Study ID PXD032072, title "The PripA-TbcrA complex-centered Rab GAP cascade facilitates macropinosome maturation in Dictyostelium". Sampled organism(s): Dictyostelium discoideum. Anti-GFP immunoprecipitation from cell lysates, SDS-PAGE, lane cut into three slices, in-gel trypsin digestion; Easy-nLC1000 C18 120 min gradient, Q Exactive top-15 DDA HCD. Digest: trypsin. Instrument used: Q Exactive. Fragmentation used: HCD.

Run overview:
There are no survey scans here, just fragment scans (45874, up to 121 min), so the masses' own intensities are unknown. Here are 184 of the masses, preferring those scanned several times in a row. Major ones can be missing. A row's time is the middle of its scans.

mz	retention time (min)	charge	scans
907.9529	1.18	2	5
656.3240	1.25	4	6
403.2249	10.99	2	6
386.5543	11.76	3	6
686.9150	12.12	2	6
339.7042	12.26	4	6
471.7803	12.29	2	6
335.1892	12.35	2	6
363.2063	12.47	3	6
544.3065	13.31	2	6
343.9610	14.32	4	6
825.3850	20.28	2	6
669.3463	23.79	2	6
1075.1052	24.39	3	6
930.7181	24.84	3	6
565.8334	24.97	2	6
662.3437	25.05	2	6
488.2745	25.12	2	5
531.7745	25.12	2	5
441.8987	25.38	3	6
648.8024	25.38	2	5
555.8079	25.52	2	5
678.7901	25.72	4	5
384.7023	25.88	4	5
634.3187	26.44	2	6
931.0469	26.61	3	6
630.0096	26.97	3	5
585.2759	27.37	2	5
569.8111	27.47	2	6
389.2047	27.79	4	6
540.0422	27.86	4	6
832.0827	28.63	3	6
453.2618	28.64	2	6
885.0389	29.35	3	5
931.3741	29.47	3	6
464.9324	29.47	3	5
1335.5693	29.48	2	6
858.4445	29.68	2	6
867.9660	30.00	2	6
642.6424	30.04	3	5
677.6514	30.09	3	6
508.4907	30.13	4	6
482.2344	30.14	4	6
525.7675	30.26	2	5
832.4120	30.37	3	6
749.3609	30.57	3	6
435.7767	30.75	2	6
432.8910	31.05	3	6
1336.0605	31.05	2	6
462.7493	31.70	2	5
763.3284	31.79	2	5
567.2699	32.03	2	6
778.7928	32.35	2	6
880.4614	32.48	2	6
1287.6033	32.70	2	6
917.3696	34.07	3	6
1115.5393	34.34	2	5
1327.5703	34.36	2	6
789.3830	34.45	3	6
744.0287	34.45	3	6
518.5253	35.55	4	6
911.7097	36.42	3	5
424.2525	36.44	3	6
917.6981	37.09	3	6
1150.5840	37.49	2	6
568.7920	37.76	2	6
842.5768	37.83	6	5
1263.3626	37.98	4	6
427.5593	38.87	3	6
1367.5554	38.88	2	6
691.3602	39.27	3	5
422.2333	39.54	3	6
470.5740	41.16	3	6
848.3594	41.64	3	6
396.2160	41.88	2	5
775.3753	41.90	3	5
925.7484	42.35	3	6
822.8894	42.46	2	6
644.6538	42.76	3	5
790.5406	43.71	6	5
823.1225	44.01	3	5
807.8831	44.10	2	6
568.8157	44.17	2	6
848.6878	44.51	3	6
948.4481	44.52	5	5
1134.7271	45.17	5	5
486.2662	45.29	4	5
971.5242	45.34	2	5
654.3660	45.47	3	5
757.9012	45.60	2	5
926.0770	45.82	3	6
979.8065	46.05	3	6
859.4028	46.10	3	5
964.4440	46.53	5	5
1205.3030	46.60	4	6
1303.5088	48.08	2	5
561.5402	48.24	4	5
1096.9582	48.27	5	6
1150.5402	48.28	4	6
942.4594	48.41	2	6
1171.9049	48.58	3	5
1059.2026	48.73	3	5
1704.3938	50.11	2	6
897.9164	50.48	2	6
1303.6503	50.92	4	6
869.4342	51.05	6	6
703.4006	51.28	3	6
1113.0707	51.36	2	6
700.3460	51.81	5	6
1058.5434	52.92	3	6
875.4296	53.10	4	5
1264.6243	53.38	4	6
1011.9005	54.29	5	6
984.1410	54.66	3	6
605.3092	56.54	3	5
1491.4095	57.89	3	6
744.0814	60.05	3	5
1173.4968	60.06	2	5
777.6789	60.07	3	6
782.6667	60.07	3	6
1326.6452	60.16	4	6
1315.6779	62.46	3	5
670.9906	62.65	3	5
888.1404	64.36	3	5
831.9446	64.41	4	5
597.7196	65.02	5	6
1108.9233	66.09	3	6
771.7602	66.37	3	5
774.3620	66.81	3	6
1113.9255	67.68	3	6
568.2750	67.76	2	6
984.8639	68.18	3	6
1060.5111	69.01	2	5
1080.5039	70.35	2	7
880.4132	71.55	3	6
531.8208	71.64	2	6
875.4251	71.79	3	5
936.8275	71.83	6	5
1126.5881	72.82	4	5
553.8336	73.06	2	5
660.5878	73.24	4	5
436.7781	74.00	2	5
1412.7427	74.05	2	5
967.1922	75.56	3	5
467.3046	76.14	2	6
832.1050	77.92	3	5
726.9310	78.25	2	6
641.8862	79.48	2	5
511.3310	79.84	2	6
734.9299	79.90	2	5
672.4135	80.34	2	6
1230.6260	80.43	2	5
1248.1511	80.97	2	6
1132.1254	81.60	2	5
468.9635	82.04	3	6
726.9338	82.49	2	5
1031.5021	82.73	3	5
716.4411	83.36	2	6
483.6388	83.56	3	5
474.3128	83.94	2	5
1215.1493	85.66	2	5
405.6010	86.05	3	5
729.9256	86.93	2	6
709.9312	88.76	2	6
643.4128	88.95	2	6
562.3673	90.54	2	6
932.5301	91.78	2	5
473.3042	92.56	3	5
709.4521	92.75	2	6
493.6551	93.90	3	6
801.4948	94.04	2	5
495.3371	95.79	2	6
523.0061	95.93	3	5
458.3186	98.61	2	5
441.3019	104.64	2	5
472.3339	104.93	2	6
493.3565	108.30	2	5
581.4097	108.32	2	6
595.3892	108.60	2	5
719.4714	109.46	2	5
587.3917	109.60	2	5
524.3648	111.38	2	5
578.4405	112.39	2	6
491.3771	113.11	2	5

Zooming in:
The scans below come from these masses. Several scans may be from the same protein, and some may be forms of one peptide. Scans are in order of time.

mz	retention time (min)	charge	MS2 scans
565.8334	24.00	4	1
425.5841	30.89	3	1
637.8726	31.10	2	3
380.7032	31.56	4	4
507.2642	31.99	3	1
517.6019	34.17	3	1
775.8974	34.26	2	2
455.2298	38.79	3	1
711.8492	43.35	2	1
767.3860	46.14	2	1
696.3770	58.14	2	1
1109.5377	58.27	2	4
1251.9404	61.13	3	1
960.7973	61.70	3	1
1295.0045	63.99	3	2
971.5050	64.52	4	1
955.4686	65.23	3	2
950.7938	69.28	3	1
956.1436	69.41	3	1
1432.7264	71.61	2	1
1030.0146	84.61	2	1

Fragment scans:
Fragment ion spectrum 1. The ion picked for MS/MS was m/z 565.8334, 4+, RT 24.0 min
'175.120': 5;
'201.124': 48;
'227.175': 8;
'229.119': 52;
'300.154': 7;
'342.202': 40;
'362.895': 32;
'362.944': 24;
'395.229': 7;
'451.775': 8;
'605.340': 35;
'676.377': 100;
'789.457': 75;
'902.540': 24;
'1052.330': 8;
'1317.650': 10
Explained peaks: 676.377 (y5+), 789.457 (y6+), 395.229 (y6++), 902.540 (y7+), 451.775 (y7++), 605.340 (b10-H2O++), 227.175 (int LI)
Rank 1: KPLQLKEIYNMLITHKYK
Assignment confidence: 0.60
Close rivals: none found
Source protein: Reverse transcriptase domain-containing protein (DDB_G0269266, Q55EE8), if the peptide is right

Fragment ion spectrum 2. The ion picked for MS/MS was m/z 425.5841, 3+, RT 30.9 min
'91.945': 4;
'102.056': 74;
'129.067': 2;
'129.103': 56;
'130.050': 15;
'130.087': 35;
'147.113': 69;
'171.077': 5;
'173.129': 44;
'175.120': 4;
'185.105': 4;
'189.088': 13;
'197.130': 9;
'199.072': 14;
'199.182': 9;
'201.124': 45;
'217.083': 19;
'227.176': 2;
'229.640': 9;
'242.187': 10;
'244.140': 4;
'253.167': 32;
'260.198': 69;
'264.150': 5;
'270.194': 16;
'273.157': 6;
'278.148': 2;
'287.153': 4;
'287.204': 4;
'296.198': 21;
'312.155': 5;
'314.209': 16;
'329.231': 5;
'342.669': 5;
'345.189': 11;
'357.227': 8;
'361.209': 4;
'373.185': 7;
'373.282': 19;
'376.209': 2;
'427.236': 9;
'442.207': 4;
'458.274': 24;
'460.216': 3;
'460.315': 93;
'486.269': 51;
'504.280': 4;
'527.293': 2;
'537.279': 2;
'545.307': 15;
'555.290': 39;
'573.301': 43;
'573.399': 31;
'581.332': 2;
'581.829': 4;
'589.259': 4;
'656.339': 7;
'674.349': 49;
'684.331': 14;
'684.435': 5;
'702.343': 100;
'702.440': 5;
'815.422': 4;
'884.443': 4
Explained peaks: 147.113 (y1+), 260.198 (y2+), 373.282 (y3+), 460.315 (y4+), 573.399 (y5+), 287.204 (y5++), 702.440 (y6+), 581.332 (y10++), 270.194 (b2+), 357.227 (b3+), 486.269 (b4+), 573.301 (b5+), 287.153 (b5++), 702.343 (b6+), 815.422 (b7+), 129.103 (y1-H2O+), 130.087 (y1-NH3+), 242.187 (y2-H2O+), 684.435 (y6-H2O+), 253.167 (b2-NH3+), 555.290 (b5-H2O+), 278.148 (b5-H2O++), 684.331 (b6-H2O+), 342.669 (b6-H2O++), 884.443 (b8-H2O+), 329.231 (a3+), 458.274 (a4+), 545.307 (a5+), 674.349 (a6+), 173.129 (int IS-CO), 189.088 (int SE-CO), 199.072 (int SE-H2O), 199.182 (int LL-CO), 201.124 (int IS), 217.083 (int SE), 227.176 (int LL), 244.140 (int RS), 296.198 (int ISL-H2O), 314.209 (int ISL), 373.185 (int RSE), 460.216 (int RSES), 102.056 (imm. E)
Rank 1: IRSESEISLLK
Assignment confidence: 0.99
Close rivals: none found
Source protein: Major vault protein alpha (mvpA, P34118)

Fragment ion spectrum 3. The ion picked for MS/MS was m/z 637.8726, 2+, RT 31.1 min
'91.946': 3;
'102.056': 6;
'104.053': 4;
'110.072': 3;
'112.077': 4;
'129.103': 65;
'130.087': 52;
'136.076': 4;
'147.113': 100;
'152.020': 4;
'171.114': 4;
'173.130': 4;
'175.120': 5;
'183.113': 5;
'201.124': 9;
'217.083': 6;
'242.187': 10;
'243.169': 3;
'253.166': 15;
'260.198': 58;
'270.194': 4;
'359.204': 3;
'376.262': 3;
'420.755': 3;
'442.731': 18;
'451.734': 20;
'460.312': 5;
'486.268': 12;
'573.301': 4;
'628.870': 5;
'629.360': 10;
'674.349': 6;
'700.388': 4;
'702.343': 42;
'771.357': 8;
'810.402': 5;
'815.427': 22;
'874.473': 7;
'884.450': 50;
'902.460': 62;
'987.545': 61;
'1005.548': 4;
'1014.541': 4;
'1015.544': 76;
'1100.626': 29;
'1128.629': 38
Same neutral mass as scan 2, in a different charge state and at about the same time. The peaks in common include scan 2's b2+, b4+, b5+, b6+, b7+, y1+, y2+ and y4+.
Explained peaks: 147.113 (y1+), 260.198 (y2+), 460.312 (y4+), 1005.548 (y9+), 270.194 (b2+), 486.268 (b4+), 573.301 (b5+), 702.343 (b6+), 815.427 (b7+), 902.460 (b8+), 451.734 (b8++), 1015.544 (b9+), 1128.629 (b10+), 129.103 (y1-H2O+), 130.087 (y1-NH3+), 242.187 (y2-H2O+), 243.169 (y2-NH3+), 987.545 (y9-H2O+), 253.166 (b2-NH3+), 884.450 (b8-H2O+), 442.731 (b8-H2O++), 674.349 (a6+), 628.870 (prec-H2O++), 629.360 (prec-NH3++), 173.130 (int IS-CO), 183.113 (int IS-H2O), 201.124 (int IS), 217.083 (int SE), 102.056 (imm. E)
Rank 1: IRSESEISLLK
Assignment confidence: 0.99
Close rivals: none found
Source protein: Major vault protein alpha (mvpA, P34118)

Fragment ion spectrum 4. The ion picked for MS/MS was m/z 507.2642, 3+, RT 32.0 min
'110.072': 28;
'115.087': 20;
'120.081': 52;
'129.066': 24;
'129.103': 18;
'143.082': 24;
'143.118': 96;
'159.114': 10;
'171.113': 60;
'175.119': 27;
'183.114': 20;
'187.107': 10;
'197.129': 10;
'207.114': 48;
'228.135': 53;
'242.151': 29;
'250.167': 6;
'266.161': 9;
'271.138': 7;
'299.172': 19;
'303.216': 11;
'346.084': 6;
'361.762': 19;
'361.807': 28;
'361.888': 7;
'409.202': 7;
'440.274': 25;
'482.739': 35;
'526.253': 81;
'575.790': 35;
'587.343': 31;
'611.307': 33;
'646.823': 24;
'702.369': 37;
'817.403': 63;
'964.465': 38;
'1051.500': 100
Explained peaks: 175.119 (y1+), 303.216 (y2+), 440.274 (y3+), 587.343 (y4+), 702.369 (y5+), 817.403 (y6+), 409.202 (y6++), 964.465 (y7+), 482.739 (y7++), 1051.500 (y8+), 526.253 (y8++), 575.790 (y9++), 611.307 (y10++), 646.823 (y11++), 129.066 (b2+), 228.135 (b3+), 299.172 (b4+), 115.087 (int AA-CO), 143.082 (int AA), 143.118 (int AV-CO), 159.114 (int VS-CO), 171.113 (int AV), 187.107 (int VS), 242.151 (int AVA), 266.161 (int HK), 110.072 (imm. H), 120.081 (imm. F)
Rank 1: GAVAAVSFDDFHKR
Assignment confidence: 0.99
Close rivals: none found
Source protein: Major vault protein alpha (mvpA, P34118)

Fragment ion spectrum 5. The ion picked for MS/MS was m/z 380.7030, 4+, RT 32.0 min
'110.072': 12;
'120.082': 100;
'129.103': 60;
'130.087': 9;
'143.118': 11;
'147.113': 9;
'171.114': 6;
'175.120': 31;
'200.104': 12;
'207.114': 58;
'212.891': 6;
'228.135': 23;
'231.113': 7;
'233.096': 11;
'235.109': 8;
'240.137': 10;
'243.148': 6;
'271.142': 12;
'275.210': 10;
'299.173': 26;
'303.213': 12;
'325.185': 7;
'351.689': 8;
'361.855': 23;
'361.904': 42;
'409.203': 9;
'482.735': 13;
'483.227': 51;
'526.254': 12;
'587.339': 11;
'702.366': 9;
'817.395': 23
The same neutral mass as scan 4, at another charge and at about the same time. The peaks in common include that scan's y1+, y2+, y4+, y5+, y6+, y6++, y7++ and y8++.
Explained peaks: 175.120 (y1+), 303.213 (y2+), 587.339 (y4+), 702.366 (y5+), 351.689 (y5++), 817.395 (y6+), 409.203 (y6++), 482.735 (y7++), 526.254 (y8++), 228.135 (b3+), 299.173 (b4+), 143.118 (int AV-CO), 171.114 (int AV), 207.114 (int SF-CO), 235.109 (int SF), 110.072 (imm. H), 120.082 (imm. F)
Rank 1: GAVAAVSFDDFHKR
Assignment confidence: 0.90
Close rivals: none found
Source protein: Major vault protein alpha (mvpA, P34118)

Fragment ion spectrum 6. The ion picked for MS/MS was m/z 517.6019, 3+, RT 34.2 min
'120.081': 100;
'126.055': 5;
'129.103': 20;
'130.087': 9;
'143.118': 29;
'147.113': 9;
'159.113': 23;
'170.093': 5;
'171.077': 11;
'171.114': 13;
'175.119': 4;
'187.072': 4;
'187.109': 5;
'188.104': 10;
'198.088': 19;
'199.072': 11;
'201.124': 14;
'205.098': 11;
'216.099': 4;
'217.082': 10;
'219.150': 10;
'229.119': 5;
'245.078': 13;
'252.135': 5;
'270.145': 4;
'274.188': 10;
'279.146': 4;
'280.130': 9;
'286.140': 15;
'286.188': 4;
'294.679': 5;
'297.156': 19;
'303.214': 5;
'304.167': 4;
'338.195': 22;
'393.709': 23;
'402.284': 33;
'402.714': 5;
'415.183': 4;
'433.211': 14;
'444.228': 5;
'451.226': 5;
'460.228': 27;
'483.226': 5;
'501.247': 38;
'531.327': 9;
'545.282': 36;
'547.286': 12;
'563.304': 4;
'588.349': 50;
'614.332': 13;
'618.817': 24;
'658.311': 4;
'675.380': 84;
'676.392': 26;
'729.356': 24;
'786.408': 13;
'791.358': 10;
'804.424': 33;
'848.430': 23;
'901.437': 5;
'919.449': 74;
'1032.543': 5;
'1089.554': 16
Explained peaks: 147.113 (y1+), 303.214 (y2+), 402.284 (y3+), 531.327 (y4+), 588.349 (y5+), 294.679 (y5++), 675.380 (y6+), 338.195 (y6++), 804.424 (y7+), 402.714 (y7++), 919.449 (y8+), 460.228 (y8++), 1032.543 (y9+), 1089.554 (y10+), 545.282 (y10++), 618.817 (y11++), 216.099 (b2+), 129.103 (y1-H2O+), 130.087 (y1-NH3+), 286.188 (y2-NH3+), 786.408 (y7-H2O+), 393.709 (y7-H2O++), 901.437 (y8-H2O+), 451.226 (y8-H2O++), 198.088 (b2-H2O+), 199.072 (b2-NH3+), 297.156 (b3-H2O+), 444.228 (b4-H2O+), 501.247 (b5-H2O+), 614.332 (b6-H2O+), 729.356 (b7-H2O+), 188.104 (a2+), 143.118 (int GL-CO), 159.113 (int SV-CO), 171.114 (int GL), 187.072 (int GE), 187.109 (int SV), 201.124 (int LD-CO), 205.098 (int FG), 217.082 (int ES), 229.119 (int LD), 245.078 (int DE), 286.140 (int GLD), 304.167 (int VFG), 415.183 (int GLDE), 433.211 (int FGLD), 120.081 (imm. F)
Rank 1: QSVFGLDESGEVRK
Assignment confidence: 0.99
Close rivals: none found
Source protein: Major vault protein alpha (mvpA, P34118)

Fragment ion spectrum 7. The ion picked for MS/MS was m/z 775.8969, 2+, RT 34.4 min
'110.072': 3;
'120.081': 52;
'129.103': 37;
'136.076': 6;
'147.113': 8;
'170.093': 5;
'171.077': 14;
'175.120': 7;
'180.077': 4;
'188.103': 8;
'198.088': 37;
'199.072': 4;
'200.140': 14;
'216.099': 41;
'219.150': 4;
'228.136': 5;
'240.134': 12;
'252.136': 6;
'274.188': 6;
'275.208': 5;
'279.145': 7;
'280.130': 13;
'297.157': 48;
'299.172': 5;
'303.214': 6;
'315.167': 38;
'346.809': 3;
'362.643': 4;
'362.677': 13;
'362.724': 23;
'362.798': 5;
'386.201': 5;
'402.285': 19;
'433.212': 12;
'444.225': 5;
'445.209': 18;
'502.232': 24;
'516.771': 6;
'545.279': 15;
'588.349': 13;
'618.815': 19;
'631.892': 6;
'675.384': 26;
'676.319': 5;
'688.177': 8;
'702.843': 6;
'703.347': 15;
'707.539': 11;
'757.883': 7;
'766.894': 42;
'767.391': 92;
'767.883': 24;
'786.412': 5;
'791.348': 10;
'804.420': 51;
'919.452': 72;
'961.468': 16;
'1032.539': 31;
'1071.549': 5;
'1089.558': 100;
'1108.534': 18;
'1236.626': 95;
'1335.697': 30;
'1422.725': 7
The same neutral mass as scan 6, in a different charge state and at about the same time. The peaks in common include scan 6's y5+, y6+, y7+, y8+, y9+, y10+, y10++ and y11++.
Explained peaks: 147.113 (y1+), 303.214 (y2+), 402.285 (y3+), 588.349 (y5+), 675.384 (y6+), 804.420 (y7+), 919.452 (y8+), 1032.539 (y9+), 516.771 (y9++), 1089.558 (y10+), 545.279 (y10++), 1236.626 (y11+), 618.815 (y11++), 1335.697 (y12+), 1422.725 (y13+), 216.099 (b2+), 315.167 (b3+), 702.843 (b13++), 129.103 (y1-H2O+), 786.412 (y7-H2O+), 1071.549 (y10-H2O+), 703.347 (y13-NH3++), 198.088 (b2-H2O+), 199.072 (b2-NH3+), 297.157 (b3-H2O+), 444.225 (b4-H2O+), 445.209 (b4-NH3+), 502.232 (b5-NH3+), 188.103 (a2+), 766.894 (prec-H2O++), 767.391 (prec-NH3++), 433.212 (int FGLD), 120.081 (imm. F)
Rank 1: QSVFGLDESGEVRK
Assignment confidence: 0.99
Close rivals: none found
Source protein: Major vault protein alpha (mvpA, P34118)

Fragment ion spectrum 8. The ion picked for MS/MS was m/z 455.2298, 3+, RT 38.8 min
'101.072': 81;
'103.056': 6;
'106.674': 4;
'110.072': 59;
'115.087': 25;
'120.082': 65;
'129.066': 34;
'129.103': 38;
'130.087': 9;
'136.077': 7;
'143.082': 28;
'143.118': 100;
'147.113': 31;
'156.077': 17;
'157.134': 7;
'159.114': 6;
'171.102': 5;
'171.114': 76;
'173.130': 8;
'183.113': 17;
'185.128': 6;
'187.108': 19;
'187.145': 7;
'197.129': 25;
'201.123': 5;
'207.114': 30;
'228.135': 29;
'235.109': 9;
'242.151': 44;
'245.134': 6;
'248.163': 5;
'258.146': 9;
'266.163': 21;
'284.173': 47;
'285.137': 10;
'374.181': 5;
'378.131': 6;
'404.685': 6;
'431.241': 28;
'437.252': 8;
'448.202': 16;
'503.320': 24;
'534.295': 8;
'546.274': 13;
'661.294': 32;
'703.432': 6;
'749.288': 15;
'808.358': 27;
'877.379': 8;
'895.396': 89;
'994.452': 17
Against scan 4, the neutral mass is about 156.10 Da lighter. The peaks in common include that scan's b2+ and b3+. Moved by the same mass: that scan's y2+ to 147.113 (y1+ here), y3+ to 284.173 (y2+ here), y4+ to 431.241 (y3+ here), y5+ to 546.274 (y4+ here), y6+ to 661.294 (y5+ here).
Explained peaks: 147.113 (y1+), 284.173 (y2+), 431.241 (y3+), 546.274 (y4+), 661.294 (y5+), 808.358 (y6+), 404.685 (y6++), 895.396 (y7+), 448.202 (y7++), 129.066 (b2+), 228.135 (b3+), 129.103 (y1-H2O+), 130.087 (y1-NH3+), 266.163 (y2-H2O+), 877.379 (y7-H2O+), 101.072 (a2+), 115.087 (int AA-CO), 143.082 (int AA), 143.118 (int AV-CO), 159.114 (int VS-CO), 171.114 (int AV), 187.108 (int VS), 207.114 (int SF-CO), 235.109 (int SF), 242.151 (int AVA), 258.146 (int AVS), 285.137 (int FH), 378.131 (int FDD), 110.072 (imm. H), 120.082 (imm. F)
Rank 1: GAVAAVSFDDFHK
Assignment confidence: 0.99
Close rivals: none found
Source protein: Major vault protein alpha (mvpA, P34118)

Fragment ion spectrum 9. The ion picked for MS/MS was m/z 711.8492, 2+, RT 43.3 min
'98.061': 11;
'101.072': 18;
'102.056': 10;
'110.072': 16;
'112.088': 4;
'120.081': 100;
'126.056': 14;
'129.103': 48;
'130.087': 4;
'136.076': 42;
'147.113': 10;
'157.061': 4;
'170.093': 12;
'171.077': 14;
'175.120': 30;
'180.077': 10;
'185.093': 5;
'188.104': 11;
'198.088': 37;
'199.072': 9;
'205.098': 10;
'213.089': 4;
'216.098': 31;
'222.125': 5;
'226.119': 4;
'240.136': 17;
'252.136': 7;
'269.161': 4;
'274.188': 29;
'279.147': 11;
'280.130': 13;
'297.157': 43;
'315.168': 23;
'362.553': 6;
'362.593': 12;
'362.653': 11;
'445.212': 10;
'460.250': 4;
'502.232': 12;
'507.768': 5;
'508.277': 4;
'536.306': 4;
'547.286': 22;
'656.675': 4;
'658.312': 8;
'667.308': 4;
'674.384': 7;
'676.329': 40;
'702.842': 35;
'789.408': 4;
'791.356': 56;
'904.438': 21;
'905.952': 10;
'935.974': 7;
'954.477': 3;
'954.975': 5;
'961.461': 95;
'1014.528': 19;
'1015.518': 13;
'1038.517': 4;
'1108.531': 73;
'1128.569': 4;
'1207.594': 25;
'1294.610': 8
Against scan 7, this peptide measures about 128.10 Da lighter. The peaks in common include that scan's b2+ and b3+. Moved by the same mass: scan 7's y2+ to 175.120 (y1+ here), y3+ to 274.188 (y2+ here), y5+ to 460.250 (y4+ here), y6+ to 547.286 (y5+ here), y7+ to 676.329 (y6+ here).
Explained peaks: 175.120 (y1+), 274.188 (y2+), 460.250 (y4+), 547.286 (y5+), 676.329 (y6+), 791.356 (y7+), 904.438 (y8+), 961.461 (y9+), 1108.531 (y10+), 1207.594 (y11+), 216.098 (b2+), 315.168 (b3+), 658.312 (y6-H2O+), 198.088 (b2-H2O+), 199.072 (b2-NH3+), 297.157 (b3-H2O+), 445.212 (b4-NH3+), 502.232 (b5-NH3+), 101.072 (a1+), 188.104 (a2+), 702.842 (prec-H2O++), 205.098 (int FG), 102.056 (imm. E), 112.088 (imm. R-NH3), 120.081 (imm. F)
Rank 1: QSVFGLDESGEVR
Assignment confidence: 0.99
Close rivals: none found
Source protein: Major vault protein alpha (mvpA, P34118)

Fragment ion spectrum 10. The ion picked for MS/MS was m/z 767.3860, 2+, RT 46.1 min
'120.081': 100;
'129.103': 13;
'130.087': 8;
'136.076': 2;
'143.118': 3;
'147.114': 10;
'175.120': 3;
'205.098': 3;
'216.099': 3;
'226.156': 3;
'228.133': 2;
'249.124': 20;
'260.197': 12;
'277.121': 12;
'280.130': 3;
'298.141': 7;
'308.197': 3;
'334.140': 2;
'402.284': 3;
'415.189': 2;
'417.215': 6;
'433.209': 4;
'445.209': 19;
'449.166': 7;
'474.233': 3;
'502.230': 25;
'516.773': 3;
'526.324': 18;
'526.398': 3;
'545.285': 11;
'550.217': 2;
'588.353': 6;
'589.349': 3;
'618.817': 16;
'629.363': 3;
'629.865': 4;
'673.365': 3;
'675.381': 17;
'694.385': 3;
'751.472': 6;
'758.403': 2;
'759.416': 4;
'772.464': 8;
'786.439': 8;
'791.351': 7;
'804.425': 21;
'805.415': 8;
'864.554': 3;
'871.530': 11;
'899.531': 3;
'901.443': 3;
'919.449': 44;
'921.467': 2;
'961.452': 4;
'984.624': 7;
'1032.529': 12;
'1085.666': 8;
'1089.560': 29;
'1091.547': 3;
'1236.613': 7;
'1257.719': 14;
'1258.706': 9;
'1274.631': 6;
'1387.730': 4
Against scan 7, the neutral mass is about 17.02 Da lighter. Shared peaks include scan 7's y7+, y8+, y9+, y9++, y10+, y10++, y11+ and y11++. Shifted by that mass: that scan's b3+ to 298.141.
Explained peaks: 147.114 (y1+), 402.284 (y3+), 588.353 (y5+), 675.381 (y6+), 804.425 (y7+), 919.449 (y8+), 1032.529 (y9+), 516.773 (y9++), 1089.560 (y10+), 545.285 (y10++), 1236.613 (y11+), 618.817 (y11++), 298.141 (b3+), 445.209 (b4+), 502.230 (b5+), 129.103 (y1-H2O+), 130.087 (y1-NH3+), 901.443 (y8-H2O+), 280.130 (b3-H2O+), 417.215 (a4+), 474.233 (a5+), 205.098 (int FG), 433.209 (int FGLD), 120.081 (imm. F)
Rank 1: (-17.03)-QSVFGLDESGEVRK
Assignment confidence: 0.99
Close rivals: none found
Source protein: Major vault protein alpha (mvpA, P34118)
Apparently also in the isolation window: FEGDTLVNRIELK [z=2] - 260.197 (y2+), 277.121 (b2+), 334.140 (b3+), 449.166 (b4+), 550.217 (b5+), 984.624 (y8+), 1085.666 (y9+), 1257.719 (y11+), 1387.730 (b12+)

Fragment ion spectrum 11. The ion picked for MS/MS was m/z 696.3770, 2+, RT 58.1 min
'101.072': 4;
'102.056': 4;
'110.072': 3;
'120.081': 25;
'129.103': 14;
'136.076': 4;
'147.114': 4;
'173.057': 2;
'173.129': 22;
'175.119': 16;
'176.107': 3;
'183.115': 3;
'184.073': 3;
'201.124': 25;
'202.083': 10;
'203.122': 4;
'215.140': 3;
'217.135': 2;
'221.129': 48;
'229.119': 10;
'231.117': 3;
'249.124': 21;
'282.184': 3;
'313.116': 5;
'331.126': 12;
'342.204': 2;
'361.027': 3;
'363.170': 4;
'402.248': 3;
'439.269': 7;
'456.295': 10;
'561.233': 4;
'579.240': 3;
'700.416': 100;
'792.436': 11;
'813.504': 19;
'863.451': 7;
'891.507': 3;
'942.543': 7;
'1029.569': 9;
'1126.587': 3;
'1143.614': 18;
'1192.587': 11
Explained peaks: 175.119 (y1+), 456.295 (y4+), 700.416 (y6+), 813.504 (y7+), 942.543 (y8+), 1029.569 (y9+), 1143.614 (y10+), 249.124 (b2+), 363.170 (b3+), 579.240 (b5+), 439.269 (y4-NH3+), 342.204 (y6-NH3++), 1126.587 (y10-NH3+), 231.117 (b2-H2O+), 561.233 (b5-H2O+), 221.129 (a2+), 184.073 (int NS-H2O), 202.083 (int NS), 282.184 (int PLA), 313.116 (int NSE-H2O), 331.126 (int NSE), 102.056 (imm. E), 120.081 (imm. F)
Rank 1: TFNSEIPFPLAR
Assignment confidence: 0.99
Close rivals: none found
Source protein: Uncharacterized protein (DDB_G0282641, Q54S68)

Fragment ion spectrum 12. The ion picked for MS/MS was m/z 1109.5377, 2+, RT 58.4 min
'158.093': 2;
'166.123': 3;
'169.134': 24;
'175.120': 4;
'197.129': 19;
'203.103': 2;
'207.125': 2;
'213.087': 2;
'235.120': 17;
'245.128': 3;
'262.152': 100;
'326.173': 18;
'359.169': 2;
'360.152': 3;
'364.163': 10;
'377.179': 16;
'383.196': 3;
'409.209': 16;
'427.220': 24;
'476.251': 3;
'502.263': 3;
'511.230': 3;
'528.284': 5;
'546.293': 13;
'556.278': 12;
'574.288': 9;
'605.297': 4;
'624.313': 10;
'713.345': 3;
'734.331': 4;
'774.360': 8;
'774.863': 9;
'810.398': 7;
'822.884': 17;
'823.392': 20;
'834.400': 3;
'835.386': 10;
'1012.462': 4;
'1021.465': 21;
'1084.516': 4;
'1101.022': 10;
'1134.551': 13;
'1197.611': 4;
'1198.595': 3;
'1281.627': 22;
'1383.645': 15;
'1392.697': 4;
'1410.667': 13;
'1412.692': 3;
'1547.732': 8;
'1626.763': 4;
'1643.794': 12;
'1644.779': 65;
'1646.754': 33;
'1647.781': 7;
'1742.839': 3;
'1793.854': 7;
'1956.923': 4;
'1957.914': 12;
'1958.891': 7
Explained peaks: none made
Rank 1: no reliable match

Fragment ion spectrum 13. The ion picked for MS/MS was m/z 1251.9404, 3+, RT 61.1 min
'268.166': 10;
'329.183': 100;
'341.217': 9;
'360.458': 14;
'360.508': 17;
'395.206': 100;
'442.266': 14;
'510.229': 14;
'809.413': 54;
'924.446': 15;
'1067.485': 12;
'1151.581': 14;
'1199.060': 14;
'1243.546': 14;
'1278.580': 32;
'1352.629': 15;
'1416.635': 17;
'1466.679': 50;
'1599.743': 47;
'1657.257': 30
Explained peaks: none made
Rank 1: unassigned

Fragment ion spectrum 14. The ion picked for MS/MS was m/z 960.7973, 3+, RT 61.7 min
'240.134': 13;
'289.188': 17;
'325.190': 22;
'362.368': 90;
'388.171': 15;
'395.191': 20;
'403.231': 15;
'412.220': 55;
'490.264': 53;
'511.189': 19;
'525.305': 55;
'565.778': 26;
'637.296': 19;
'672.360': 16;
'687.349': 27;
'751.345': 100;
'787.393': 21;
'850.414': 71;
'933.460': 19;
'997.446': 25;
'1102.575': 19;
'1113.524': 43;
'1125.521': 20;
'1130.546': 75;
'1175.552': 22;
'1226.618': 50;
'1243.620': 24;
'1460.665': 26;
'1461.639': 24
Explained peaks: 289.188 (y3+), 403.231 (y4+), 490.264 (y5+), 637.296 (y6+), 751.345 (y7+), 850.414 (y8+), 997.446 (y9+), 1125.521 (y10+), 412.220 (b4+), 525.305 (b5+), 672.360 (b6+), 787.393 (b7+), 1130.546 (b11+), 1243.620 (b12+), 1175.552 (y11-CH4SO+), 1460.665 (y14-CH4SO+), 395.191 (b4-NH3+), 1113.524 (b11-NH3+), 1226.618 (b12-NH3+), 325.190 (int PLN)
Rank 1: SPLNLFDTANGIIGNNNQM(+15.99)VNM(+15.99)SNAAK
Assignment confidence: 0.99
Close rivals: none found
Source protein: Major vault protein alpha (mvpA, P34118)

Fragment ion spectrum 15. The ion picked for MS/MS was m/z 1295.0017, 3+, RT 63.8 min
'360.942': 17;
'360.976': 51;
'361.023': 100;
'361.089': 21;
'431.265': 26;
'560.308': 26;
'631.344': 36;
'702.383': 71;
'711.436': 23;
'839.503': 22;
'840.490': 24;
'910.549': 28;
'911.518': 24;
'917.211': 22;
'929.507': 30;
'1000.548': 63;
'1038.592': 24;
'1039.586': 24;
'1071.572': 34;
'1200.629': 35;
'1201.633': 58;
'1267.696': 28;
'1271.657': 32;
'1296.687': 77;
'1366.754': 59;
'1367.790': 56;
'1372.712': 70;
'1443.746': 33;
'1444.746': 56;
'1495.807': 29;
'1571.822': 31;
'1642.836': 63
Explained peaks: 431.265 (y4+), 560.308 (y5+), 631.344 (y6+), 702.383 (y7+), 929.507 (y9+), 1000.548 (y10+), 1071.572 (y11+), 1200.629 (y12+), 1271.657 (y13+), 1372.712 (y14+), 1443.746 (y15+), 1571.822 (y16+), 1642.836 (y17+), 711.436 (b6+), 839.503 (b7+), 910.549 (b8+), 1038.592 (b9+), 1267.696 (b12+), 1366.754 (b13+), 1495.807 (b14+), 1444.746 (y15+ M+1)
Rank 1: KDLLQLQAQSAAVESTGQATAEAQATAEAANIAAEANVK
Assignment confidence: 0.99
Close rivals: none found
Source protein: Major vault protein alpha (mvpA, P34118)

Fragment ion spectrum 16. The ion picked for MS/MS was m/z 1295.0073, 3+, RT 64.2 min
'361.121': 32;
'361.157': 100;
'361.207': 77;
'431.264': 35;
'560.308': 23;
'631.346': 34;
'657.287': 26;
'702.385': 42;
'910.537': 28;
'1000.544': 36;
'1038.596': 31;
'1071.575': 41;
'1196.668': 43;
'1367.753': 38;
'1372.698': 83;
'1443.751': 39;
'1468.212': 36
The same precursor as scan 15 and at about the same time. The peaks in common include that scan's y4+, y5+, y6+, y7+, y10+, y11+, y14+ and y15+.
Explained peaks: 431.264 (y4+), 560.308 (y5+), 631.346 (y6+), 702.385 (y7+), 1000.544 (y10+), 1071.575 (y11+), 1372.698 (y14+), 1443.751 (y15+), 910.537 (b8+), 1038.596 (b9+), 1196.668 (b11+)
Rank 1: KDLLQLQAQSAAVESTGQATAEAQATAEAANIAAEANVK
Assignment confidence: 0.90
Close rivals: none found
Source protein: Major vault protein alpha (mvpA, P34118)

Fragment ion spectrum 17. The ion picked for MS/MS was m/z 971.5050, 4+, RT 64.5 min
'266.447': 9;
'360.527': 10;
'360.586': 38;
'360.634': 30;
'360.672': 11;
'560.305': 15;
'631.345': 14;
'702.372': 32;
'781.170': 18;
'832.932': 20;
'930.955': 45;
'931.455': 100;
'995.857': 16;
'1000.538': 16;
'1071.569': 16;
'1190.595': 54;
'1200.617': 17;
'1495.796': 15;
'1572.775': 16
Same neutral mass as scan 15, at another charge. The peaks in common include scan 15's b14+, y5+, y6+, y7+, y10+, y11+ and y12+.
Explained peaks: 560.305 (y5+), 631.345 (y6+), 702.372 (y7+), 1000.538 (y10+), 1071.569 (y11+), 1200.617 (y12+), 1495.796 (b14+)
Rank 1: KDLLQLQAQSAAVESTGQATAEAQATAEAANIAAEANVK
Assignment confidence: 0.60
Close rivals: none found
Source protein: Major vault protein alpha (mvpA, P34118), if the peptide is right

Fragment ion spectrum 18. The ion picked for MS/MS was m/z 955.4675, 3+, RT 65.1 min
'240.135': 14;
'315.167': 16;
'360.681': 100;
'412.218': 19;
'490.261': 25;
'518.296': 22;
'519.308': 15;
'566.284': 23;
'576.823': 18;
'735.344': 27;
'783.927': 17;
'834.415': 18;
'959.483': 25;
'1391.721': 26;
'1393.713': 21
Against scan 14, this peptide measures about 15.99 Da lighter. Shared peaks include that scan's b4+ and y5+. Shifted by that mass: that scan's y7+ to 735.344, y8+ to 834.415.
Explained peaks: 490.261 (y5+), 735.344 (y7+), 834.415 (y8+), 412.218 (b4+), 959.483 (b9+)
Rank 1: SPLNLFDTANGIIGNNNQM(+15.99)VNMSNAAK
Assignment confidence: 0.60
Close rivals: none found
Source protein: Major vault protein alpha (mvpA, P34118), if the peptide is right

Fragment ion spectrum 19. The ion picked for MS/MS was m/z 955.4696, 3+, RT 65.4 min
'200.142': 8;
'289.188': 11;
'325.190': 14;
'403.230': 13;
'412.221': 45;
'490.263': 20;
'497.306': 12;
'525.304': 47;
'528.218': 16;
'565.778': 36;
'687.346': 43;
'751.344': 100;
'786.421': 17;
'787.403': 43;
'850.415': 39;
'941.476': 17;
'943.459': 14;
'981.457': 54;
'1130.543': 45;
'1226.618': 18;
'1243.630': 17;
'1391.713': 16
Compared with scan 14, the neutral mass is about 15.98 Da lighter. Recurring here: that scan's b7+, b11+, b12+, y3+, y4+, y5+, y7+ and y8+. Moved by the same mass: scan 14's y9+ to 981.457.
Explained peaks: 289.188 (y3+), 403.230 (y4+), 490.263 (y5+), 751.344 (y7+), 850.415 (y8+), 981.457 (y9+), 412.221 (b4+), 525.304 (b5+), 787.403 (b7+), 1130.543 (b11+), 1243.630 (b12+), 200.142 (y2-H2O+), 687.346 (y7-CH4SO+), 941.476 (b9-H2O+), 1226.618 (b12-NH3+), 325.190 (int PLN)
Rank 1: SPLNLFDTANGIIGNNNQMVNM(+15.99)SNAAK
Assignment confidence: 0.90
Close rivals: none found
Source protein: Major vault protein alpha (mvpA, P34118)

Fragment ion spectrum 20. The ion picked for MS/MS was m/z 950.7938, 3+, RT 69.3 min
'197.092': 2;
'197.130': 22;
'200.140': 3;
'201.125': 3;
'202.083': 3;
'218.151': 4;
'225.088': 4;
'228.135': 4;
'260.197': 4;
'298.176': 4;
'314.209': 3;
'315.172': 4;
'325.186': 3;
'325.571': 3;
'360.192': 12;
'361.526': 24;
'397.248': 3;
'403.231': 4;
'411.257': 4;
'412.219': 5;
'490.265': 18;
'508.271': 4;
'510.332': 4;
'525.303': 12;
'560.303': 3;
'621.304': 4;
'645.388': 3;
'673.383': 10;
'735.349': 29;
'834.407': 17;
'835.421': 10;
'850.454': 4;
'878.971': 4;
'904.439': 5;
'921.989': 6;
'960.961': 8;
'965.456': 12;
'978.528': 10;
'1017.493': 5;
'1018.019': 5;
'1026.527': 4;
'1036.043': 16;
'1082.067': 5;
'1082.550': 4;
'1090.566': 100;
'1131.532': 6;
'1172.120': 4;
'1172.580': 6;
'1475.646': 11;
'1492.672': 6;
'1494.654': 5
Explained peaks: 218.151 (y2+), 403.231 (y4+), 490.265 (y5+), 621.304 (y6+), 735.349 (y7+), 834.407 (y8+), 965.456 (y9+), 1492.672 (y14+), 298.176 (b3+), 412.219 (b4+), 525.303 (b5+), 1131.532 (b11+), 200.140 (y2-H2O+), 201.125 (y2-NH3+), 1475.646 (y14-NH3+), 325.186 (int PLN)
Rank 1: SPLNLFDTAN(+0.98)GIIGNNNQMVNMSNAAK selected as M+1
Assignment confidence: 0.90
Close rivals: none found
Source protein: Major vault protein alpha (mvpA, P34118)

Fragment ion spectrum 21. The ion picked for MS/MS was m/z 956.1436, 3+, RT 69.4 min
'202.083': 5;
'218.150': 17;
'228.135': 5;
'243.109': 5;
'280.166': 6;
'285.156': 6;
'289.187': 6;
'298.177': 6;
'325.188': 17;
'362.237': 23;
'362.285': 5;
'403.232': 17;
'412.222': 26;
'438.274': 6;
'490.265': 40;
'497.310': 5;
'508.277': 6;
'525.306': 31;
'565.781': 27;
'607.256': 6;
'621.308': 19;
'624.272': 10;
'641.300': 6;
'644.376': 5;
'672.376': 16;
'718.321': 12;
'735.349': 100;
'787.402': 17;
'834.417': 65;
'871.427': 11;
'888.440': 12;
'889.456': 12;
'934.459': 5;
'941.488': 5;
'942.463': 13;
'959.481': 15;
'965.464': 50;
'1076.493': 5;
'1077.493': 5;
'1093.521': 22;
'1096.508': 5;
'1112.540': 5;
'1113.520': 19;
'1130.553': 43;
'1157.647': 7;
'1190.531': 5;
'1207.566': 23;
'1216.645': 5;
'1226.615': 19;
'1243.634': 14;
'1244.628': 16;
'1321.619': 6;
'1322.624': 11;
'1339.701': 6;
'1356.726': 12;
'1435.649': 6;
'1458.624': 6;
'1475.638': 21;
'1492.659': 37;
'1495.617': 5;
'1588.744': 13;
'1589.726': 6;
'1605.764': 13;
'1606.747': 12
Explained peaks: 218.150 (y2+), 289.187 (y3+), 403.232 (y4+), 490.265 (y5+), 621.308 (y6+), 735.349 (y7+), 834.417 (y8+), 298.177 (b3+), 412.222 (b4+), 525.306 (b5+), 672.376 (b6+), 787.402 (b7+), 888.440 (b8+), 959.481 (b9+), 1130.553 (b11+), 1243.634 (b12+), 1356.726 (b13+), 718.321 (y7-NH3+), 280.166 (b3-H2O+), 508.277 (b5-NH3+), 871.427 (b8-NH3+), 941.488 (b9-H2O+), 942.463 (b9-NH3+), 1112.540 (b11-H2O+), 1113.520 (b11-NH3+), 1226.615 (b12-NH3+), 1339.701 (b13-NH3+), 497.310 (a5+), 644.376 (a6+), 202.083 (int SN), 228.135 (int LN), 243.109 (int NQ), 285.156 (int NGI), 325.188 (int PLN), 438.274 (int PLNL), 1244.628 (b12+ M+1)
Rank 1: SPLNLFDTANGIIGNNNQM(+15.99)VNMSNAAK selected as M+2
Assignment confidence: 0.80
Close rivals: none found
Source protein: Major vault protein alpha (mvpA, P34118), if the peptide is right

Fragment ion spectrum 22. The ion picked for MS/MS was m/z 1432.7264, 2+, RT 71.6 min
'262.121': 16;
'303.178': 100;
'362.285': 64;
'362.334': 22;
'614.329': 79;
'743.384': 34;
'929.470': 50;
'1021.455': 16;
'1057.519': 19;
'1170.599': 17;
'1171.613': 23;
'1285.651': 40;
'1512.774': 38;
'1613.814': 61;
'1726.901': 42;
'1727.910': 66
Explained peaks: 303.178 (y2+), 614.329 (y5+), 929.470 (y8+), 1057.519 (y9+), 1170.599 (y10+), 1285.651 (y11+), 1512.774 (y13+), 1613.814 (y14+), 1726.901 (y15+), 262.121 (b2+), 1021.455 (b9-NH3+), 1171.613 (y10+ M+1), 1727.910 (y15+ M+1)
Rank 1: NFSFNSNNLVITNIDIQSVEPVDQR selected as M+1
Assignment confidence: 0.85
Close rivals: none found
Source protein: Major vault protein alpha (mvpA, P34118)

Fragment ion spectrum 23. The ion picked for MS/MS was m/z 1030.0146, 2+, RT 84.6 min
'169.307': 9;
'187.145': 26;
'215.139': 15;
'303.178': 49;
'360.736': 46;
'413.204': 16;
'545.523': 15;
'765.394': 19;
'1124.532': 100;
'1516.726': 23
Explained peaks: 303.178 (y2+), 765.394 (y6+), 1124.532 (y9+), 215.139 (b2+), 413.204 (b4-H2O+), 187.145 (a2+)
Rank 1: TIESLYIDPFDLFSDQR
Assignment confidence: 0.90
Close rivals: none found
Source protein: Uncharacterized protein (DDB_G0282641, Q54S68)

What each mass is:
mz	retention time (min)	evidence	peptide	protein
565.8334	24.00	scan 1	KPLQLKEIYNMLITHKYK (uncertain)	Reverse transcriptase domain-containing protein (Q55EE8), if the peptide is right
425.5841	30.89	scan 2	IRSESEISLLK	mvpA
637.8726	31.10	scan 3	IRSESEISLLK	mvpA
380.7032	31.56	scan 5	GAVAAVSFDDFHKR	mvpA
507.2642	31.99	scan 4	GAVAAVSFDDFHKR	mvpA
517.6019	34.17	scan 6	QSVFGLDESGEVRK	mvpA
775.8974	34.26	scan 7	QSVFGLDESGEVRK	mvpA
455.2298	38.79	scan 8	GAVAAVSFDDFHK	mvpA
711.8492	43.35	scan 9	QSVFGLDESGEVR	mvpA
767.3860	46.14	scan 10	(-17.03)-QSVFGLDESGEVRK	mvpA
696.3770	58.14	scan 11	TFNSEIPFPLAR	Uncharacterized protein (Q54S68)
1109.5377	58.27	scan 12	unlabelled	-
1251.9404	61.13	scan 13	unlabelled	-
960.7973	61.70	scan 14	SPLNLFDTANGIIGNNNQM(+15.99)VNM(+15.99)SNAAK	mvpA
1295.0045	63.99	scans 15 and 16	KDLLQLQAQSAAVESTGQATAEAQATAEAANIAAEANVK	mvpA
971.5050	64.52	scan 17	KDLLQLQAQSAAVESTGQATAEAQATAEAANIAAEANVK (uncertain)	mvpA, if the peptide is right
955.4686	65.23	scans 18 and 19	SPLNLFDTANGIIGNNNQMVNM(+15.99)SNAAK	mvpA
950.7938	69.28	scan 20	SPLNLFDTAN(+0.98)GIIGNNNQMVNMSNAAK selected as M+1	mvpA
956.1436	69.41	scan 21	SPLNLFDTANGIIGNNNQM(+15.99)VNMSNAAK selected as M+2 (uncertain)	mvpA, if the peptide is right
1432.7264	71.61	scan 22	NFSFNSNNLVITNIDIQSVEPVDQR selected as M+1	mvpA
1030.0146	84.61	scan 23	TIESLYIDPFDLFSDQR	Uncharacterized protein (Q54S68)

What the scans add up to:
- Scans 2, 3, 4, 5, 6, 7, 8, 9, 10, 14, 15, 16, 19, 20 and 22: 8 peptides of Major vault protein alpha (mvpA, P34118). These scans cover residues 565-578, 585-623, 678-716, 727-737 and 811-837 of its 843 residues. Scans 17, 18 and 21 may belong here too.
- Scans 11 and 23: 2 peptides of Uncharacterized protein (DDB_G0282641, Q54S68). These scans cover residues 594-610 and 995-1006 of its 1314 residues.